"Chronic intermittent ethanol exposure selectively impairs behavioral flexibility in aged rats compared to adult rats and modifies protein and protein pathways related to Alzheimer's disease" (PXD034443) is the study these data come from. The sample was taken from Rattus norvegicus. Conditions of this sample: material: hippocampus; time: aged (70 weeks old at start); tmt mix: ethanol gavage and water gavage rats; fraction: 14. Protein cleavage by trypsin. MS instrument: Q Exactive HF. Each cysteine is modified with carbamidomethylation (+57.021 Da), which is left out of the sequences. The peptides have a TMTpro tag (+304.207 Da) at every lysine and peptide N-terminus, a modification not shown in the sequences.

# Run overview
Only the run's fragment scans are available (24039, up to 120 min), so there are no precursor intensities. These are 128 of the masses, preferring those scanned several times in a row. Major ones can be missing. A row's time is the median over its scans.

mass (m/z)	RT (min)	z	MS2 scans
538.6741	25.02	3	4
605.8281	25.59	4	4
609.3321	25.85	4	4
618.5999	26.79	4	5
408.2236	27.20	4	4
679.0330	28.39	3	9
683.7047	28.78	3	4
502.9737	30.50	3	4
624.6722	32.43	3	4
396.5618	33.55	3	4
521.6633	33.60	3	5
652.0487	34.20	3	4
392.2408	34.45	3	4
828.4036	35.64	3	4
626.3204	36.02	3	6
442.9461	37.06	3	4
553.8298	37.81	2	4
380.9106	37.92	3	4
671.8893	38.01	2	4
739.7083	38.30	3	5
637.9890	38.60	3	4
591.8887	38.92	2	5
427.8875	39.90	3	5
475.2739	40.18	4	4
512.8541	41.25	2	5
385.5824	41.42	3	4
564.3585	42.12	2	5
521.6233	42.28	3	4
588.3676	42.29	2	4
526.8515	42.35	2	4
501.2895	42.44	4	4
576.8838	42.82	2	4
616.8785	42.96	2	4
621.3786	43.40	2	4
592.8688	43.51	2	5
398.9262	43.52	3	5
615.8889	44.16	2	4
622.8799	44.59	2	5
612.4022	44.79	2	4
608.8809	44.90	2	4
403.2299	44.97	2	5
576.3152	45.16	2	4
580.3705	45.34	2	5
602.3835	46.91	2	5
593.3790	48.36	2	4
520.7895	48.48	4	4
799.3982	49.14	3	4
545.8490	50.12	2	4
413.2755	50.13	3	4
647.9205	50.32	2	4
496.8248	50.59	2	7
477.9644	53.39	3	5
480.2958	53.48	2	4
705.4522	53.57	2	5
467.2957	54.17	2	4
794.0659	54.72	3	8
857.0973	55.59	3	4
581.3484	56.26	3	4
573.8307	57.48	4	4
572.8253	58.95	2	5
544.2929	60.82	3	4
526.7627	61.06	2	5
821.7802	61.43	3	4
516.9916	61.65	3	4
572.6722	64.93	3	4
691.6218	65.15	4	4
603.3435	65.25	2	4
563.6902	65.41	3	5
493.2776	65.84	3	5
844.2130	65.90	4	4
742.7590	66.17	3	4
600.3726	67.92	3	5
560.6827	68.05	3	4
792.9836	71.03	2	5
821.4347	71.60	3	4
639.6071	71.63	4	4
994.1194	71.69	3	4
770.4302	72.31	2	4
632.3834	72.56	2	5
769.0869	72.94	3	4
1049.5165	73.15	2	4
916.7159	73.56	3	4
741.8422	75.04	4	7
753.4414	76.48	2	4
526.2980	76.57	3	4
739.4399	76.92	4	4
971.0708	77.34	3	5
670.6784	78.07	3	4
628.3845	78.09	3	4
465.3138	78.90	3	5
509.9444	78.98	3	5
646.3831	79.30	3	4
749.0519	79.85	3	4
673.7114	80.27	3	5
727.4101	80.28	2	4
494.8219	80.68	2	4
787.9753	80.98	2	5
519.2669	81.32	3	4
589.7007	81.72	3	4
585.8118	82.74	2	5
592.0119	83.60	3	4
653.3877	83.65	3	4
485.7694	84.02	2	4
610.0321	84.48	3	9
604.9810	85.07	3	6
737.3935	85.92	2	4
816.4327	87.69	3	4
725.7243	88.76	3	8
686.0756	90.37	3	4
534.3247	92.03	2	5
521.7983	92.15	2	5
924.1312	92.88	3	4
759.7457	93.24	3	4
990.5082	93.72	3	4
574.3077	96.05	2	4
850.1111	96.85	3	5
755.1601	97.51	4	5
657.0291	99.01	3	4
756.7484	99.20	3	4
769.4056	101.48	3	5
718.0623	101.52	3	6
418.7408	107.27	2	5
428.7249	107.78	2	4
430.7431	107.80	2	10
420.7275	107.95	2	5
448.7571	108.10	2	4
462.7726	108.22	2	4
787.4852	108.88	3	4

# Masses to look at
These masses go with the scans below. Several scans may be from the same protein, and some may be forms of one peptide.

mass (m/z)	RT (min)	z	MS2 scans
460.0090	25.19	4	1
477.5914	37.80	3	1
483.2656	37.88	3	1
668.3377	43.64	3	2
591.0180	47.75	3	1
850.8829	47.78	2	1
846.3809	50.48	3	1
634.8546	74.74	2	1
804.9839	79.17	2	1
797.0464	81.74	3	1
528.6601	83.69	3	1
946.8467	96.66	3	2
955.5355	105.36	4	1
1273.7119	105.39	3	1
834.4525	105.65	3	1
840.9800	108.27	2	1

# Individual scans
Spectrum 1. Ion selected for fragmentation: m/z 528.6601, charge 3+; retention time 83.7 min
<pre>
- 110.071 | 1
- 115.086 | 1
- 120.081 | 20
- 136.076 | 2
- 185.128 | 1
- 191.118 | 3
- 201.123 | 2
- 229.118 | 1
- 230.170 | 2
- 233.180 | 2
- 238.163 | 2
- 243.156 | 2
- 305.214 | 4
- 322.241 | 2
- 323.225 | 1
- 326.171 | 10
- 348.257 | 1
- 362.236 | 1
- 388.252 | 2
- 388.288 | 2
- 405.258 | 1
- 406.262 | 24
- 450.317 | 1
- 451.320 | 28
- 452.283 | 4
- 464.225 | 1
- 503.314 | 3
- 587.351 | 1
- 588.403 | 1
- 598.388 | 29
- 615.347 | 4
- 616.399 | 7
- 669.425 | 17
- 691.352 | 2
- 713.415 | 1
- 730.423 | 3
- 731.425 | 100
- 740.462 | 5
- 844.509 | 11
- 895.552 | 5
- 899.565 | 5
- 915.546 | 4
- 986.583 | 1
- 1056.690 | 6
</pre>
Candidates, best first:
1. TPLDLAAFK | secure, 99%
Assigned peaks:
731.425  b4
598.388  y2
451.320  y1
406.262  b1
120.081  imm(F)
669.425  y3
844.509  b5
326.171  internal-PLD
616.399  b3
740.462  y4
915.546  b6
305.214  cleaved tag
503.314  b2
201.123  internal-LD-CO
986.583  b7
713.415  b4-H2O
185.128  internal-LA
229.118  internal-LD
588.403  a3

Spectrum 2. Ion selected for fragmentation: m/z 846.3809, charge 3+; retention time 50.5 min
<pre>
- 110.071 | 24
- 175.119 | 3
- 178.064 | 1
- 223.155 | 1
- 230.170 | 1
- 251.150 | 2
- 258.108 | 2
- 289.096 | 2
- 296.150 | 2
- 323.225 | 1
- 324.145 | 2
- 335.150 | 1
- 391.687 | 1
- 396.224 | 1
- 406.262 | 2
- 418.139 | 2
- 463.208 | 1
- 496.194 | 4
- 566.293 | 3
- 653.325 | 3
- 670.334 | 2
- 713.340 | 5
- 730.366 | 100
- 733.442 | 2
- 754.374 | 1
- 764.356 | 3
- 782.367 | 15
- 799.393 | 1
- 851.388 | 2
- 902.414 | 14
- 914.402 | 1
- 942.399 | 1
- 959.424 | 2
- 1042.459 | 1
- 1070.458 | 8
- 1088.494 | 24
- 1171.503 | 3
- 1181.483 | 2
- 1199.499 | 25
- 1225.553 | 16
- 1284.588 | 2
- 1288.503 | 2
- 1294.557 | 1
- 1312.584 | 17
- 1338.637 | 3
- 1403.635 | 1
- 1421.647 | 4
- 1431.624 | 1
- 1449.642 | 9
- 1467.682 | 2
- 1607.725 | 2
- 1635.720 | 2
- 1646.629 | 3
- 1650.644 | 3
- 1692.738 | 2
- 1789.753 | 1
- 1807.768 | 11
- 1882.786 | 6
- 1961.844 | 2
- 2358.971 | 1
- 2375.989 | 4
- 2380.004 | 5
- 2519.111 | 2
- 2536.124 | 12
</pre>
Candidates, best first:
1. TCSECQELHWGDPGLQCR | secure, 99%
Assigned peaks:
730.366  y6
1199.499  b7
110.071  imm(H)
1088.494  y9
1312.584  b8
1225.553  y10
782.367  b4
902.414  y8
1807.768  b12
1449.642  b9
1070.458  b6
713.340  y6-NH3
1421.647  a9
496.194  internal-HWGD
566.293  b2
653.325  b3
1338.637  y11
1171.503  a7
175.119  y1
764.356  b4-H2O
324.145  internal-HW
289.096  internal-CQ
406.262  b1
1635.720  b10
1284.588  a8
296.150  internal-HW-CO
1692.738  b11
251.150  internal-LH
418.139  internal-ECQ
1961.844  b14
1607.725  a10
1467.682  y12
1181.483  b7-H2O
258.108  internal-QE
754.374  a4
1789.753  b12-H2O
914.402  a5
463.208  y3
942.399  b5
1042.459  a6
396.224  internal-PGLQ
335.150  y2
1431.624  b9-H2O
223.155  internal-LH-CO

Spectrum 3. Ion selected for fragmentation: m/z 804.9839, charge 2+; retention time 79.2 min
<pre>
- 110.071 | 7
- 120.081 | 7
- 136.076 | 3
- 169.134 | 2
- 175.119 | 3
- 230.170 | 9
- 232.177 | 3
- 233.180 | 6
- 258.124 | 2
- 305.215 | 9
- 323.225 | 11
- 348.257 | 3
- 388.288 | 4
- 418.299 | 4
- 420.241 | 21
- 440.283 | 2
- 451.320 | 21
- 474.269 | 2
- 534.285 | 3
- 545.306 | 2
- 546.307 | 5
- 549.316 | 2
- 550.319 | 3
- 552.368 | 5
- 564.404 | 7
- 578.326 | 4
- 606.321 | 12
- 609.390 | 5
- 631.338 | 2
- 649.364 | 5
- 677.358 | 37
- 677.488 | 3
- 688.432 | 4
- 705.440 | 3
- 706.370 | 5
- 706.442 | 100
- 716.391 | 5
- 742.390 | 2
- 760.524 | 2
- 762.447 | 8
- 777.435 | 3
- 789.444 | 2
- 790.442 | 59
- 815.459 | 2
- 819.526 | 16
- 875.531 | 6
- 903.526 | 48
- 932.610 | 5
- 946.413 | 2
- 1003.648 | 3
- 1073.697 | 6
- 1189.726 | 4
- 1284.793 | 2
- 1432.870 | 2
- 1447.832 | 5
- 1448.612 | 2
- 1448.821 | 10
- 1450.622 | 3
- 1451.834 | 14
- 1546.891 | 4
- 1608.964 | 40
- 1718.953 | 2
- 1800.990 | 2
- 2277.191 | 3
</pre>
Candidates, best first:
1. DWALLPGTK | secure, 99%
Assigned peaks:
706.442  y4
790.442  b4
903.526  b5
1608.964  parent
677.358  b3
420.241  b1
451.320  y1
819.526  y5
606.321  b2
305.215  cleaved tag
762.447  a4
875.531  a5
932.610  y6
609.390  y3
649.364  a3
552.368  y2
688.432  y4-H2O
578.326  a2
1189.726  y8
1003.648  y7
258.124  internal-WA

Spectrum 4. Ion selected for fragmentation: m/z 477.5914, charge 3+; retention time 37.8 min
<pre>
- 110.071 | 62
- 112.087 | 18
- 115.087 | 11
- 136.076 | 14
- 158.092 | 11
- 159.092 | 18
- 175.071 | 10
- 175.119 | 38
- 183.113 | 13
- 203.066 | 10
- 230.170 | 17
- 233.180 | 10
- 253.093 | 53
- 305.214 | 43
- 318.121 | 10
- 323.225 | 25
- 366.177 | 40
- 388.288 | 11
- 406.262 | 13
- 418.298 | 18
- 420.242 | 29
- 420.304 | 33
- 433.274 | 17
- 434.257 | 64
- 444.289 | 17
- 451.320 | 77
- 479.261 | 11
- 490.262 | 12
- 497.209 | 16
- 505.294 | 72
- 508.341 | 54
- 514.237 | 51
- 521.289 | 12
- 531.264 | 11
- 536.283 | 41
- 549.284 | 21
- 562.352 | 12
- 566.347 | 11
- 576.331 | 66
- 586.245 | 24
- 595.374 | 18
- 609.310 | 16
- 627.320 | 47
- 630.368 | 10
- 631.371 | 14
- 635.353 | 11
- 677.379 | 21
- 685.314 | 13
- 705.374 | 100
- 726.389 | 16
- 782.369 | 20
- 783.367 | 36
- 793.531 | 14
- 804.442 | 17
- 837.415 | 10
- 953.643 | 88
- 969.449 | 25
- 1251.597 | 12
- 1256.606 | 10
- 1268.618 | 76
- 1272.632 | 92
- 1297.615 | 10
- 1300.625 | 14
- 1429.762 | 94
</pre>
Candidates, best first:
1. EAAEVLQN(-17.03)NR | outside chance, 30%
2. EAAEVLQNN(-17.03)R | outside chance, 30%
3. EAAEVLQ(-17.03)NNR | outside chance, 15%
The doubt is over which residue is modified.
Assigned peaks (best match):
705.374  b4
505.294  b2
576.331  b3
434.257  b1
514.237  y4
627.320  y5
305.214  cleaved tag
175.119  y1
677.379  a4
112.087  imm(R-NH3)
804.442  b5
497.209  y4-NH3
726.389  y6
406.262  a1
158.092  y1-NH3
837.415  y7-H2O

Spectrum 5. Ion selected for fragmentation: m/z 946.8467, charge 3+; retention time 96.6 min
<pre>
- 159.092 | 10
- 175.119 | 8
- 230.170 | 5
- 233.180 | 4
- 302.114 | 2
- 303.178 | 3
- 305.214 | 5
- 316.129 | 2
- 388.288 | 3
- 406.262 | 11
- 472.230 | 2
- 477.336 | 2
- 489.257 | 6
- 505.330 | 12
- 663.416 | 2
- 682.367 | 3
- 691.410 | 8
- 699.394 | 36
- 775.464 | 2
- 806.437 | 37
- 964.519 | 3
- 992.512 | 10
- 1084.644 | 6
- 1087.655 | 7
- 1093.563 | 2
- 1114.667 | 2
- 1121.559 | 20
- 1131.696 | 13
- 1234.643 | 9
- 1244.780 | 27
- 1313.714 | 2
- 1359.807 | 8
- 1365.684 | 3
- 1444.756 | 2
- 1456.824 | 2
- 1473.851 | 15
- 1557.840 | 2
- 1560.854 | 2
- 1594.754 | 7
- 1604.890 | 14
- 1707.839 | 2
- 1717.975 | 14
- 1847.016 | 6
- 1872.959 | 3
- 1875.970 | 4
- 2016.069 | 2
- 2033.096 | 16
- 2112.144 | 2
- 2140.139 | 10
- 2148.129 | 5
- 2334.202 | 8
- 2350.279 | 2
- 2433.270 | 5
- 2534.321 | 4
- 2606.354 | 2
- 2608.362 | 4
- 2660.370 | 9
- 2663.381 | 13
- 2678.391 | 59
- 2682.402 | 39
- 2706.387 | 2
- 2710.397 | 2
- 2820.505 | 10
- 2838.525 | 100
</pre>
Candidates, best first:
1. TVWDWELMNDIKPIWQR | secure, 99%
Assigned peaks:
2838.525  parent
806.437  b4
699.394  y5
1244.780  y7
1121.559  b6
2033.096  y13
1473.851  y9
1604.890  y10
1717.975  y11
1131.696  y6
505.330  b2
406.262  b1
992.512  b5
159.092  imm(W)
2140.139  b12
1234.643  b7
175.119  y1
2334.202  y15
1359.807  y8
691.410  b3
1594.754  b10
489.257  y3
1847.016  y12
2148.129  y14
305.214  cleaved tag
2433.270  y16
682.367  y5-NH3
1365.684  b8
964.519  a5
303.178  y2
1707.839  b11
472.230  y3-NH3
663.416  a3
1114.667  y6-NH3
477.336  a2
1456.824  y9-NH3
2016.069  y13-NH3
775.464  internal-NDIK
2350.279  b14
2112.144  a12
302.114  internal-WD
316.129  internal-WE
1093.563  a6

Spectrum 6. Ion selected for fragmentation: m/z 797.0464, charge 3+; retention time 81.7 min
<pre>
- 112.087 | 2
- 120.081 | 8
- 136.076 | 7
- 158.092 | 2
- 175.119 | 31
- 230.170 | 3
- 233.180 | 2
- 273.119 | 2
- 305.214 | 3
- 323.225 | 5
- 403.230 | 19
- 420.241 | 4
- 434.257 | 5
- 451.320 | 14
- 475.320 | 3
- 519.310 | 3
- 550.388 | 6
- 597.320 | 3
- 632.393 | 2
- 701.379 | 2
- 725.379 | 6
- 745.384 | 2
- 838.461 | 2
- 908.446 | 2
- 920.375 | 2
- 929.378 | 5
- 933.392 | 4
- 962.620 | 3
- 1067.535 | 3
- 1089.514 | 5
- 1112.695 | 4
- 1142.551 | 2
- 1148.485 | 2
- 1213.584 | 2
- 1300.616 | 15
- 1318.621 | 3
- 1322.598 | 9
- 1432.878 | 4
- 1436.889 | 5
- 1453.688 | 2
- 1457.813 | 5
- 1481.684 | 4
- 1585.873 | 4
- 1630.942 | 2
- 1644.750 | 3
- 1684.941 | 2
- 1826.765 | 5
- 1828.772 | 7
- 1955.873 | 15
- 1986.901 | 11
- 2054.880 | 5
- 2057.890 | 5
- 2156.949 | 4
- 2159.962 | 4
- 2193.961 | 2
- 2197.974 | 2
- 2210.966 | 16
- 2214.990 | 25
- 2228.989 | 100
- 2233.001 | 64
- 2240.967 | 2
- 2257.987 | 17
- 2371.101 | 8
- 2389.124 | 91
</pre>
Candidates, best first:
1. EYQLNDSAAYYLNDLDR with a sodium ion in place of a proton (+21.982 Da); the site is not settled | probable, 90%
Assigned peaks:
2389.124  parent
175.119  y1
403.230  y3
1300.616  y11
1955.873  y16
1986.901  b14
136.076  imm(Y)
725.379  b3
434.257  b1
1089.514  b6
1481.684  b10
1644.750  b11
1318.621  b9
305.214  cleaved tag
597.320  b2
745.384  y6
908.446  y7
112.087  imm(R-NH3)
1453.688  a10
838.461  b4
2197.974  b16-NH3
273.119  y2-NH3
1213.584  y10
1142.551  y9
158.092  y1-NH3

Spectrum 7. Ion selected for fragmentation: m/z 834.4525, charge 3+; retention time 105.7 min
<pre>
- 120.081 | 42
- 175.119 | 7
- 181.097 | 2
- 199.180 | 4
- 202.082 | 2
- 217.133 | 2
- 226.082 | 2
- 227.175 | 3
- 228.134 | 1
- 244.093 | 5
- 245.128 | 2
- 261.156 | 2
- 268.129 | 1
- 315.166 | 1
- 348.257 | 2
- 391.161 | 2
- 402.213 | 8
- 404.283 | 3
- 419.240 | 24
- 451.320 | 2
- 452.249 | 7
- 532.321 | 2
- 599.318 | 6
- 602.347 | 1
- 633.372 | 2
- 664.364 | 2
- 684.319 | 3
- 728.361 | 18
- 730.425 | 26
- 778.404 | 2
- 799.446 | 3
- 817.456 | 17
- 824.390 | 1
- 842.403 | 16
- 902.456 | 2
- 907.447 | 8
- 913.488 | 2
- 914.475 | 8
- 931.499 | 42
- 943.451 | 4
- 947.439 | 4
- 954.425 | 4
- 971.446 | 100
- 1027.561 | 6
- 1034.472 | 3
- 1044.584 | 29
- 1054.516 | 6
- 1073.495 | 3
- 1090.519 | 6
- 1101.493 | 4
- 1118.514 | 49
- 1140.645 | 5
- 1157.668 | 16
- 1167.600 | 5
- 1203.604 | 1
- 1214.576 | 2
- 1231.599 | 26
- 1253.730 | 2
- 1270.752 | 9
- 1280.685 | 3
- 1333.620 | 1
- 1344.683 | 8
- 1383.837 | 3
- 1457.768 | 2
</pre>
Candidates, best first:
1. M(+15.99)FENEFLLLLNSPTIPFR | secure, 99%
Assigned peaks:
971.446  b5
1118.514  b6
120.081  imm(F)
931.499  y8
1044.584  y9
1231.599  b7
730.425  y6
419.240  y3
728.361  b3
817.456  y7
1157.668  y10
842.403  b4
1270.752  y11
402.213  y3-NH3
1344.683  b8
914.475  y8-NH3
907.447  b5-CH4SO
452.249  b1
175.119  y1
1027.561  y9-NH3
599.318  b2
1054.516  b6-CH4SO
1090.519  a6
1167.600  b7-CH4SO
244.093  internal-EN
1140.645  y10-NH3
1101.493  b6-NH3
943.451  a5
199.180  internal-LL-CO
954.425  b5-NH3
227.175  internal-LL
799.446  y7-H2O
1280.685  b8-CH4SO
1383.837  y12
1253.730  y11-NH3
664.364  b3-CH4SO
778.404  b4-CH4SO
226.082  internal-EN-H2O
532.321  y4
202.082  internal-NS
391.161  internal-FEN
1457.768  b9
633.372  y5
1214.576  b7-NH3
217.133  internal-PF-CO
913.488  y8-H2O
245.128  internal-PF
315.166  internal-LNS
824.390  b4-H2O
1203.604  a7
228.134  internal-LN

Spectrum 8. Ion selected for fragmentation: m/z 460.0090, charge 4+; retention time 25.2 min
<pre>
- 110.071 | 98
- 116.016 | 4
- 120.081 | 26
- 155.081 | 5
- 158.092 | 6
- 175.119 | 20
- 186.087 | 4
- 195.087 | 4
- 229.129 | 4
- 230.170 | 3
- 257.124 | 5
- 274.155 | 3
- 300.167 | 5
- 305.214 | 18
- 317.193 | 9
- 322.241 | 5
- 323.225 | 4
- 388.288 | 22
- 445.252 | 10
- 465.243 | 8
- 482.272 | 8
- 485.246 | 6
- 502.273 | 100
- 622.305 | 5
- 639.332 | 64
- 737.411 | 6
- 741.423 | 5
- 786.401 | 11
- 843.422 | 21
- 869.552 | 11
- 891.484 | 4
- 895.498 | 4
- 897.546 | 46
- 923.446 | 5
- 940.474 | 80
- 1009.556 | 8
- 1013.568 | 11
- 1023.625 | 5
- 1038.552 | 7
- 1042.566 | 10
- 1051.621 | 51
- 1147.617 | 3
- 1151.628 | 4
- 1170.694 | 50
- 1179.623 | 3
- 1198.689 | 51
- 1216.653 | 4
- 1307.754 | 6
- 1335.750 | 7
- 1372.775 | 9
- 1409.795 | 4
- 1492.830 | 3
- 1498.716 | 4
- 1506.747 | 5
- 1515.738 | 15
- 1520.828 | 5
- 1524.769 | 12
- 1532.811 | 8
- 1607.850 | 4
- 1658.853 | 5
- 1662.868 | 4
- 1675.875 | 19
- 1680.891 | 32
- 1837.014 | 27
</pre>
Candidates, best first:
1. CKPGFHGQAAR | secure, 99%
Assigned peaks:
502.273  y5
110.071  imm(H)
940.474  y9
639.332  y6
1051.621  b4
1198.689  b5
1170.694  a5
897.546  b2
1837.014  parent
120.081  imm(F)
843.422  y8
175.119  y1
305.214  cleaved tag
786.401  y7
869.552  a2
445.252  y4
317.193  y3
1372.775  y10
465.243  b1
1335.750  b6
158.092  y1-NH3
1307.754  a6
485.246  y5-NH3
923.446  y9-NH3
300.167  y3-NH3
257.124  internal-GQA
1023.625  a4
622.305  y6-NH3
1520.828  b8
155.081  internal-PG
186.087  internal-GQ
229.129  y2-NH3
195.087  internal-HG
1492.830  a8

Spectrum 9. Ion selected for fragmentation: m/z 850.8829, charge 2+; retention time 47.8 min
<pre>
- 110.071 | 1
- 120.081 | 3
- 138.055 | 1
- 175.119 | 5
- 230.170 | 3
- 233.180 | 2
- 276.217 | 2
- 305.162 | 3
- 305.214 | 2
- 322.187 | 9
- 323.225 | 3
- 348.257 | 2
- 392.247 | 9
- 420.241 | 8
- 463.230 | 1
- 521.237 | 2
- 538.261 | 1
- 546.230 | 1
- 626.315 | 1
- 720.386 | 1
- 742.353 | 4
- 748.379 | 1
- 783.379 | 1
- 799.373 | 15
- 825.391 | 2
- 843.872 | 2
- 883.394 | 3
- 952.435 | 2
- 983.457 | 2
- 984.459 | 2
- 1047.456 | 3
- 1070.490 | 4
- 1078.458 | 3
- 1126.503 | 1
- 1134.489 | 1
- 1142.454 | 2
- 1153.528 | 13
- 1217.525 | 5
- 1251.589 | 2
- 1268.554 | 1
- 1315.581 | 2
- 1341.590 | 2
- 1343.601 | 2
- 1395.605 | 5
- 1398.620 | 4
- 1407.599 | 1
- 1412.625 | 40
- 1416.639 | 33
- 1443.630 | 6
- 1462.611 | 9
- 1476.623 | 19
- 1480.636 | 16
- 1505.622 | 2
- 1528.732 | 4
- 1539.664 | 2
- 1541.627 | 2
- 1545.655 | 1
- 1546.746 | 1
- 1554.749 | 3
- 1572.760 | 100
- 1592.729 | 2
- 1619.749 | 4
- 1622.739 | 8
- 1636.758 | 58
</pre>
Candidates, best first:
1. DM(+15.99)SGTM(+15.99)GFSEFR | probable, 90%
Assigned peaks:
392.247  a1
322.187  y2
420.241  b1
1217.525  y11-CH4SO
175.119  y1
1070.490  y10-CH4SO
742.353  y6
1047.456  y9
305.162  y2-NH3
120.081  imm(F)
521.237  y4-NH3
825.391  y7-CH4SO
305.214  cleaved tag
984.459  y9-CH4SO iso1
952.435  b7-CH4SO
1315.581  b10-CH4SO
983.457  y9-CH4SO
1134.489  y10
748.379  b5-CH4SO
626.315  a3
538.261  y4

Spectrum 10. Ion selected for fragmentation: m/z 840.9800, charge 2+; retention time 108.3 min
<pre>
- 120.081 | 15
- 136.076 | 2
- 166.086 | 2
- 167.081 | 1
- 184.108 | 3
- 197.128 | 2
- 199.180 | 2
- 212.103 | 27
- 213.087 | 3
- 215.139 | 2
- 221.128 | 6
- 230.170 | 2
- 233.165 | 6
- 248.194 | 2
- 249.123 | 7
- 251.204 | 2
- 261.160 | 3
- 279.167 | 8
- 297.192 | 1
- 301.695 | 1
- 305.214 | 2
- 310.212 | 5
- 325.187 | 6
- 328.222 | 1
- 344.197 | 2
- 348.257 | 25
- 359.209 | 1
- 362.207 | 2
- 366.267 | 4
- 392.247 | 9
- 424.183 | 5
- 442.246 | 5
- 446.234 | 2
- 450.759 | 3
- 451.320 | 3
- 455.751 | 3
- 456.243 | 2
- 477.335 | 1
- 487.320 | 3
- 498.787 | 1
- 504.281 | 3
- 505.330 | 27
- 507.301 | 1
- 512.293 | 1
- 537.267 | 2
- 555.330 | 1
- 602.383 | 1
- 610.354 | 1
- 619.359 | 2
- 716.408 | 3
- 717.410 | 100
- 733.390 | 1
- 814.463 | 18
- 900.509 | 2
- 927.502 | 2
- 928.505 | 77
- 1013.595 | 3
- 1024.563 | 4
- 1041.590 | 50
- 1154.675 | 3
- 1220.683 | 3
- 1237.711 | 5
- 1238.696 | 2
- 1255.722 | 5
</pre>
Candidates, best first:
1. SLPDPNLITFLF | secure, 99%
Assigned peaks:
717.410  b4
928.505  b6
1041.590  b7
505.330  b2
212.103  internal-PN
814.463  b5
120.081  imm(F)
392.247  b1
279.167  y2
249.123  internal-TF
221.128  internal-TF-CO
325.187  internal-PNL
1255.722  b9
310.212  internal-LIT-H2O
424.183  internal-PDPN
1237.711  b9-H2O
1024.563  b7-NH3
1154.675  b8
1013.595  a7
184.108  internal-PN-CO
261.160  y2-H2O
487.320  b2-H2O
213.087  internal-PD
537.267  internal-PDPNL
1238.696  b9-NH3
197.128  internal-IT-H2O
344.197  internal-ITF-H2O
362.207  internal-ITF
215.139  internal-IT
900.509  a6
166.086  y1
305.214  cleaved tag
477.335  a2
602.383  b3
328.222  internal-LIT

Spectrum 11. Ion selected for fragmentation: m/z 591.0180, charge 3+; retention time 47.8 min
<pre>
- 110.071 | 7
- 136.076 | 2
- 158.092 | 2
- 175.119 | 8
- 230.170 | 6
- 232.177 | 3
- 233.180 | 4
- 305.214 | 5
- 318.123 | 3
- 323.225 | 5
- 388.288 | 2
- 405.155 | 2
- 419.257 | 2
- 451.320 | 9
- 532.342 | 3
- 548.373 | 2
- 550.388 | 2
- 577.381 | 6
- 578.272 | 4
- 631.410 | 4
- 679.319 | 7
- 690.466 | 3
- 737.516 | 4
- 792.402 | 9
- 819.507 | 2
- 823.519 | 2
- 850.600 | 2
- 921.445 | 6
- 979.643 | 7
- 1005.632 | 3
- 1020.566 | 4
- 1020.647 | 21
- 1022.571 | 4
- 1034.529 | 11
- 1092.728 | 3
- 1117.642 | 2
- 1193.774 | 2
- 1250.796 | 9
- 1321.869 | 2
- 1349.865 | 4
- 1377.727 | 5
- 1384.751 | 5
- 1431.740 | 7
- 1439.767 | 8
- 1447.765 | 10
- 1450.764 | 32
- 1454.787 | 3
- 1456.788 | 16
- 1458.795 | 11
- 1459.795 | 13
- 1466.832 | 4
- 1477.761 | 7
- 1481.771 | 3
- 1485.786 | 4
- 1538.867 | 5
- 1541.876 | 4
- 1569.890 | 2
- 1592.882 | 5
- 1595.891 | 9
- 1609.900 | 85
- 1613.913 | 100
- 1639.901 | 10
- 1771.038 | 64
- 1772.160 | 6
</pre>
Candidates, best first:
1. KLEITGVSCR | probable, 90%
Assigned peaks:
1771.038  parent
1034.529  y9
792.402  y7
1250.796  b6
175.119  y1
979.643  b3
679.319  y6
921.445  y8
305.214  cleaved tag
1349.865  b7
578.272  y5
737.516  b1
1092.728  b4
318.123  y2-NH3
1193.774  b5
405.155  y3-NH3
850.600  b2
158.092  y1-NH3
1321.869  a7

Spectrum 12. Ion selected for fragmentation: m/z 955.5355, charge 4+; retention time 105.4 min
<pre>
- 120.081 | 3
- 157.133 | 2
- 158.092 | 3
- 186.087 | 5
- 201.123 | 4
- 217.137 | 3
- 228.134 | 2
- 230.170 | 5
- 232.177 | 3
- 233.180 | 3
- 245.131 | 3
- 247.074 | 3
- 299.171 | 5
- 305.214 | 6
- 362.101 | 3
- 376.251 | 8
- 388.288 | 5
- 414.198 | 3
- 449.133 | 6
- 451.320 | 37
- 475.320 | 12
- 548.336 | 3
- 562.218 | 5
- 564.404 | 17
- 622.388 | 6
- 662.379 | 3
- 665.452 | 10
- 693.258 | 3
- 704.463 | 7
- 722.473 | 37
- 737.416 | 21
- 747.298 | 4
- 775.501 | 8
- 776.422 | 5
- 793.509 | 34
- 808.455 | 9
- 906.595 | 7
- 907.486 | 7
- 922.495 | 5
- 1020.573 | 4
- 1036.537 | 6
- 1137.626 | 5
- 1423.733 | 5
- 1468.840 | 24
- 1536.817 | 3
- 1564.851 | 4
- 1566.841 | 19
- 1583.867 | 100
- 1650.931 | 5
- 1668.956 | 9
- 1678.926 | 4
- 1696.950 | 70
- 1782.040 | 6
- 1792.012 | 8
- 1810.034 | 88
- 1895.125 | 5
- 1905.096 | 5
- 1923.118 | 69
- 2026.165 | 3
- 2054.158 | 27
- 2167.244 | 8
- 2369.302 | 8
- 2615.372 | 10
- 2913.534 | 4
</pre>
Candidates, best first:
1. AVFDANNKDILLMLSDMDINAIAGTLK | secure, 99%
Assigned peaks:
1583.867  b9
1810.034  b11
1696.950  b10
1923.118  b12
451.320  y1
722.473  y4
793.509  y5
2054.158  b13
1468.840  b8
737.416  b4
1566.841  b9-NH3
564.404  y2
475.320  b2
2615.372  b18
665.452  y3
808.455  b5
1668.956  a10
1792.012  b11-H2O
775.501  y5-H2O
376.251  b1
2369.302  b16
2167.244  b14
906.595  y6
704.463  y4-H2O
1782.040  a11
449.133  internal-SDMD
305.214  cleaved tag
622.388  b3
1036.537  b7
922.495  b6
299.171  internal-INA
186.087  internal-AN
1895.125  a12
1905.096  b12-H2O
776.422  internal-NNKD
201.123  internal-LS
2913.534  b21
1678.926  b10-H2O
245.131  internal-LM
662.379  internal-NKD
217.137  internal-LM-CO
247.074  internal-DM
120.081  imm(F)
362.101  internal-DMD
158.092  internal-AN-CO
548.336  internal-KD
414.198  internal-DINA
2026.165  a13
228.134  internal-IN

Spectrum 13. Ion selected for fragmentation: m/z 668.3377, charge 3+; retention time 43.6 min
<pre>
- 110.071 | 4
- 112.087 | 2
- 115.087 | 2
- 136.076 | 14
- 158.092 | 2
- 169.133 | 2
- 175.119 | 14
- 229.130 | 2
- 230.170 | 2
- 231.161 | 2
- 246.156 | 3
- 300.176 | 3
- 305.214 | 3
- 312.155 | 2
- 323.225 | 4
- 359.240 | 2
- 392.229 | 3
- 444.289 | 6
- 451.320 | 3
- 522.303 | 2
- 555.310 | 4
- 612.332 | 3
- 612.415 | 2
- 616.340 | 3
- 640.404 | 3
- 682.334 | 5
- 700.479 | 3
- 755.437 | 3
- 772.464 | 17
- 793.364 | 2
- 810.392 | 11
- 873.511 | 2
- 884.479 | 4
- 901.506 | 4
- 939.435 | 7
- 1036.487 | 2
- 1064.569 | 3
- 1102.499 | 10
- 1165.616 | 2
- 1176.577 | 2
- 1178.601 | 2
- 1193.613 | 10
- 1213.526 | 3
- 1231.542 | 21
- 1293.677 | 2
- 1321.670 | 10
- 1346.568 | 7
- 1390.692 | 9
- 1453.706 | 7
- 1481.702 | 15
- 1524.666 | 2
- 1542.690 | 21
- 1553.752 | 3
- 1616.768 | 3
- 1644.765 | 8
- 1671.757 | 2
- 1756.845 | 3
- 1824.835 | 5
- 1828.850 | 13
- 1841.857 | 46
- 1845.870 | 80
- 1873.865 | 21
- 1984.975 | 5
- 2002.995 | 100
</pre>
Candidates, best first:
1. RPVDEYEQCYLAR | secure, 99%
Assigned peaks:
2002.995  parent
1231.542  y9
1542.690  y12
772.464  b4
1481.702  b9
175.119  y1
136.076  imm(Y)
810.392  y6
1193.613  b7
1102.499  y8
1321.670  b8
1644.765  b10
939.435  y7
1453.706  a9
1346.568  y10
682.334  y5
884.479  b5-NH3
901.506  b5
1213.526  y9-H2O
755.437  b4-NH3
1616.768  a10
305.214  cleaved tag
640.404  b3-NH3
1064.569  b6
246.156  y2
231.161  b1^2+
793.364  y6-NH3
522.303  y4
873.511  a5
158.092  y1-NH3
229.130  y2-NH3
1165.616  a7
112.087  imm(R-NH3)
1293.677  a8
1524.666  y12-H2O
359.240  y3
312.155  internal-PVD
1176.577  b7-NH3

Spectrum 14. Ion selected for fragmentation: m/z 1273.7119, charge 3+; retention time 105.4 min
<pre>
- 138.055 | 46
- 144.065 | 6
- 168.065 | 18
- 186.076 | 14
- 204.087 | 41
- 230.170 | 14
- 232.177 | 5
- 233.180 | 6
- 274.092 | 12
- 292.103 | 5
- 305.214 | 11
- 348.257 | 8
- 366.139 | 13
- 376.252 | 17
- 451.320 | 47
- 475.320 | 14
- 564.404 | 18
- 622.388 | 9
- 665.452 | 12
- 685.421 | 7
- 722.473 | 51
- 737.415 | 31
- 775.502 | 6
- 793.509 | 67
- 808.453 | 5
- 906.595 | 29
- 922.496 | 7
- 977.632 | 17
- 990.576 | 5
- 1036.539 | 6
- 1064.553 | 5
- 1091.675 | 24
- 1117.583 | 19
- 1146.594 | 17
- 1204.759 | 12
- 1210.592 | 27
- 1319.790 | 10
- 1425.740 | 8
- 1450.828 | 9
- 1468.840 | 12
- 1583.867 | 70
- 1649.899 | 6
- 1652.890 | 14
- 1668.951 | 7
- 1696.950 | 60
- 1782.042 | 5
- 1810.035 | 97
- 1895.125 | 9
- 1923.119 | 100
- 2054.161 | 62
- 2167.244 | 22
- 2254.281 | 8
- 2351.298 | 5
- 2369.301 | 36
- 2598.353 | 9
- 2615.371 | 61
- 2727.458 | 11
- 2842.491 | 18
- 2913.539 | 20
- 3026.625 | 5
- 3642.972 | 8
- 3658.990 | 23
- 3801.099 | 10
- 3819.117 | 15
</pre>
Same neutral mass as scan 12, at another charge and at about the same time. The peaks in common include that scan's b18, b21, y1, y2, y3, y4, y5 and y6.
Candidates, best first:
1. AVFDANNKDILLMLSDMDINAIAGTLK | secure, 99%
Assigned peaks:
1923.119  b12
1810.035  b11
1583.867  b9
793.509  y5
2054.161  b13
2615.371  b18
1696.950  b10
722.473  y4
451.320  y1
2369.301  b16
737.415  b4
906.595  y6
1091.675  y8
2167.244  b14
2913.539  b21
564.404  y2
2842.491  b20
977.632  y7
376.252  b1
3819.117  parent
1652.890  y13
475.320  b2
1204.759  y9
665.452  y3
1468.840  b8
305.214  cleaved tag
1319.790  y10
622.388  b3
1895.125  a12
2598.353  b18-NH3
1450.828  y11
2254.281  b15
348.257  a1
1668.951  a10
922.496  b6
775.502  y5-H2O
1036.539  b7
808.453  b5
1782.042  a11
3026.625  b22
2351.298  y19

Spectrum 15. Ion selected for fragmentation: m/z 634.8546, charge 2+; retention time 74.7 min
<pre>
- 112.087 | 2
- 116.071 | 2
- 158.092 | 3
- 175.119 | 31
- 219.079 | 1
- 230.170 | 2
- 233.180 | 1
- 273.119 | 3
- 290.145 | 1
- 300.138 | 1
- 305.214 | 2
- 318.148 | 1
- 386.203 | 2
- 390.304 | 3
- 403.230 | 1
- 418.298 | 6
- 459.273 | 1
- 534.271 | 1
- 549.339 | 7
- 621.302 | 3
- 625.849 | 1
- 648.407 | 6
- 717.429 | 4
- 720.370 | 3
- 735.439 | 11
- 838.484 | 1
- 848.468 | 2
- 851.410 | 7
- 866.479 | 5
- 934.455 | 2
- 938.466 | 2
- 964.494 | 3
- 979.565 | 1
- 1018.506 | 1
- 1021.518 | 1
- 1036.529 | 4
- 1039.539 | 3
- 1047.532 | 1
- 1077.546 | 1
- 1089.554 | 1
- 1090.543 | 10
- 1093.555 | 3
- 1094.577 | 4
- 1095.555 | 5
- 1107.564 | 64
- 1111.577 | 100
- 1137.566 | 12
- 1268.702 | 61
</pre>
Candidates, best first:
1. LMVSMLDR | secure, 99%
Assigned peaks:
1268.702  parent
175.119  y1
735.439  b4
549.339  b2
851.410  y7
418.298  b1
648.407  b3
866.479  b5
717.429  b4-H2O
273.119  y2-NH3
720.370  y6
390.304  a1
621.302  y5
158.092  y1-NH3
848.468  b5-H2O
305.214  cleaved tag
386.203  y3-NH3
112.087  imm(R-NH3)
290.145  y2
318.148  internal-MVS
534.271  y4
625.849  parent-H2O^2+
838.484  a5
979.565  b6
403.230  y3
300.138  internal-MVS-H2O

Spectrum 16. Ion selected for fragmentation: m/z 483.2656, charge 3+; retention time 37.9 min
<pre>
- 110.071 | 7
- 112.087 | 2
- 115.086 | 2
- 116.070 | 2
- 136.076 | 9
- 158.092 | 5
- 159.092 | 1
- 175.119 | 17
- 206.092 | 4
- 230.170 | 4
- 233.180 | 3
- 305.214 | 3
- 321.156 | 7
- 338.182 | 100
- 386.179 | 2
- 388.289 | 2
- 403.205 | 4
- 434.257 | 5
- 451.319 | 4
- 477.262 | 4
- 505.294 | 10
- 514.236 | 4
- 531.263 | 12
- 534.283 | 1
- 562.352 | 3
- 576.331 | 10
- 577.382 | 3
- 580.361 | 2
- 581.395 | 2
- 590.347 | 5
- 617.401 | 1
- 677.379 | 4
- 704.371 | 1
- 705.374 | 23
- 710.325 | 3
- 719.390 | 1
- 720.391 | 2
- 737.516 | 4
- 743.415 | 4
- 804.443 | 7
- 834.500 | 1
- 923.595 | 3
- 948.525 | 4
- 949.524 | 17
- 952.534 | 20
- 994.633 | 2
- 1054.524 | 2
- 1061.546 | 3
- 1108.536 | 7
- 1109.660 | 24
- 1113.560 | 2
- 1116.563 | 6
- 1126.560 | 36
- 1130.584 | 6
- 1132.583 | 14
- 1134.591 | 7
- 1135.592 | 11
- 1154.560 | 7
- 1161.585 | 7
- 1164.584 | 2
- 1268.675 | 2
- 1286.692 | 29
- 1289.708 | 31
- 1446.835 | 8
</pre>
Candidates, best first:
1. EAAEVLQNNR | secure, 99%
Assigned peaks:
705.374  b4
175.119  y1
531.263  y4
576.331  b3
505.294  b2
804.443  b5
158.092  y1-NH3
434.257  b1
403.205  y3
743.415  y6
477.262  parent-H2O^3+
514.236  y4-NH3
677.379  a4
305.214  cleaved tag
112.087  imm(R-NH3)
386.179  y3-NH3

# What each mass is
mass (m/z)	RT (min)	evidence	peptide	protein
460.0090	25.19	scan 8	CKPGFHGQAAR	Lamb2
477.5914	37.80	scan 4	EAAEVLQN(-17.03)NR (only a guess)	Ube2m, if the peptide is right
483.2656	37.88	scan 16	EAAEVLQNNR	Ube2m
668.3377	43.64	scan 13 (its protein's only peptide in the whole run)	RPVDEYEQCYLAR	Inhca (rests on one peptide)
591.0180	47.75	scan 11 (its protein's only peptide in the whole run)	KLEITGVSCR	Fbxo31 (rests on one peptide)
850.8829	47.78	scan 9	DM(+15.99)SGTM(+15.99)GFSEFR	Sri
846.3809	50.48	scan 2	TCSECQELHWGDPGLQCR	Lamb2
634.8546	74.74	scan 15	LMVSMLDR	Sri
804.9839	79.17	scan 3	DWALLPGTK	Sacs
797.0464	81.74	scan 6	EYQLNDSAAYYLNDLDR and a sodium ion in place of a proton (+21.982 Da), position not fixed by the fragments	Gnai1 (or a close relative)
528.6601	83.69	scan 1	TPLDLAAFK	Ankrd28
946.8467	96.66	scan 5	TVWDWELMNDIKPIWQR	Hsp90b1
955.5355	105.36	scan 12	AVFDANNKDILLMLSDMDINAIAGTLK	Abr
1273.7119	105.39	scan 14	AVFDANNKDILLMLSDMDINAIAGTLK	Abr
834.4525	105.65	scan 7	M(+15.99)FENEFLLLLNSPTIPFR	Abr
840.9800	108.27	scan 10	SLPDPNLITFLF	Abr

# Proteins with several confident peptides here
- Scans 2 and 8: 2 peptides of Laminin subunit beta-2 (Lamb2, P15800). These scans cover residues 1025-1035 and 1127-1144 of its 1801 residues.
- Scans 7, 10, 12 and 14: 3 peptides of Active breakpoint cluster region-related protein (Abr, A0A0G2JTR4). These scans cover residues 411-428, 696-722 and 763-774 of its 859 residues.
- Scans 9 and 15: 2 peptides of Sorcin (Sri, A0ABK0LNI2). These scans cover residues 117-136 of its 235 residues.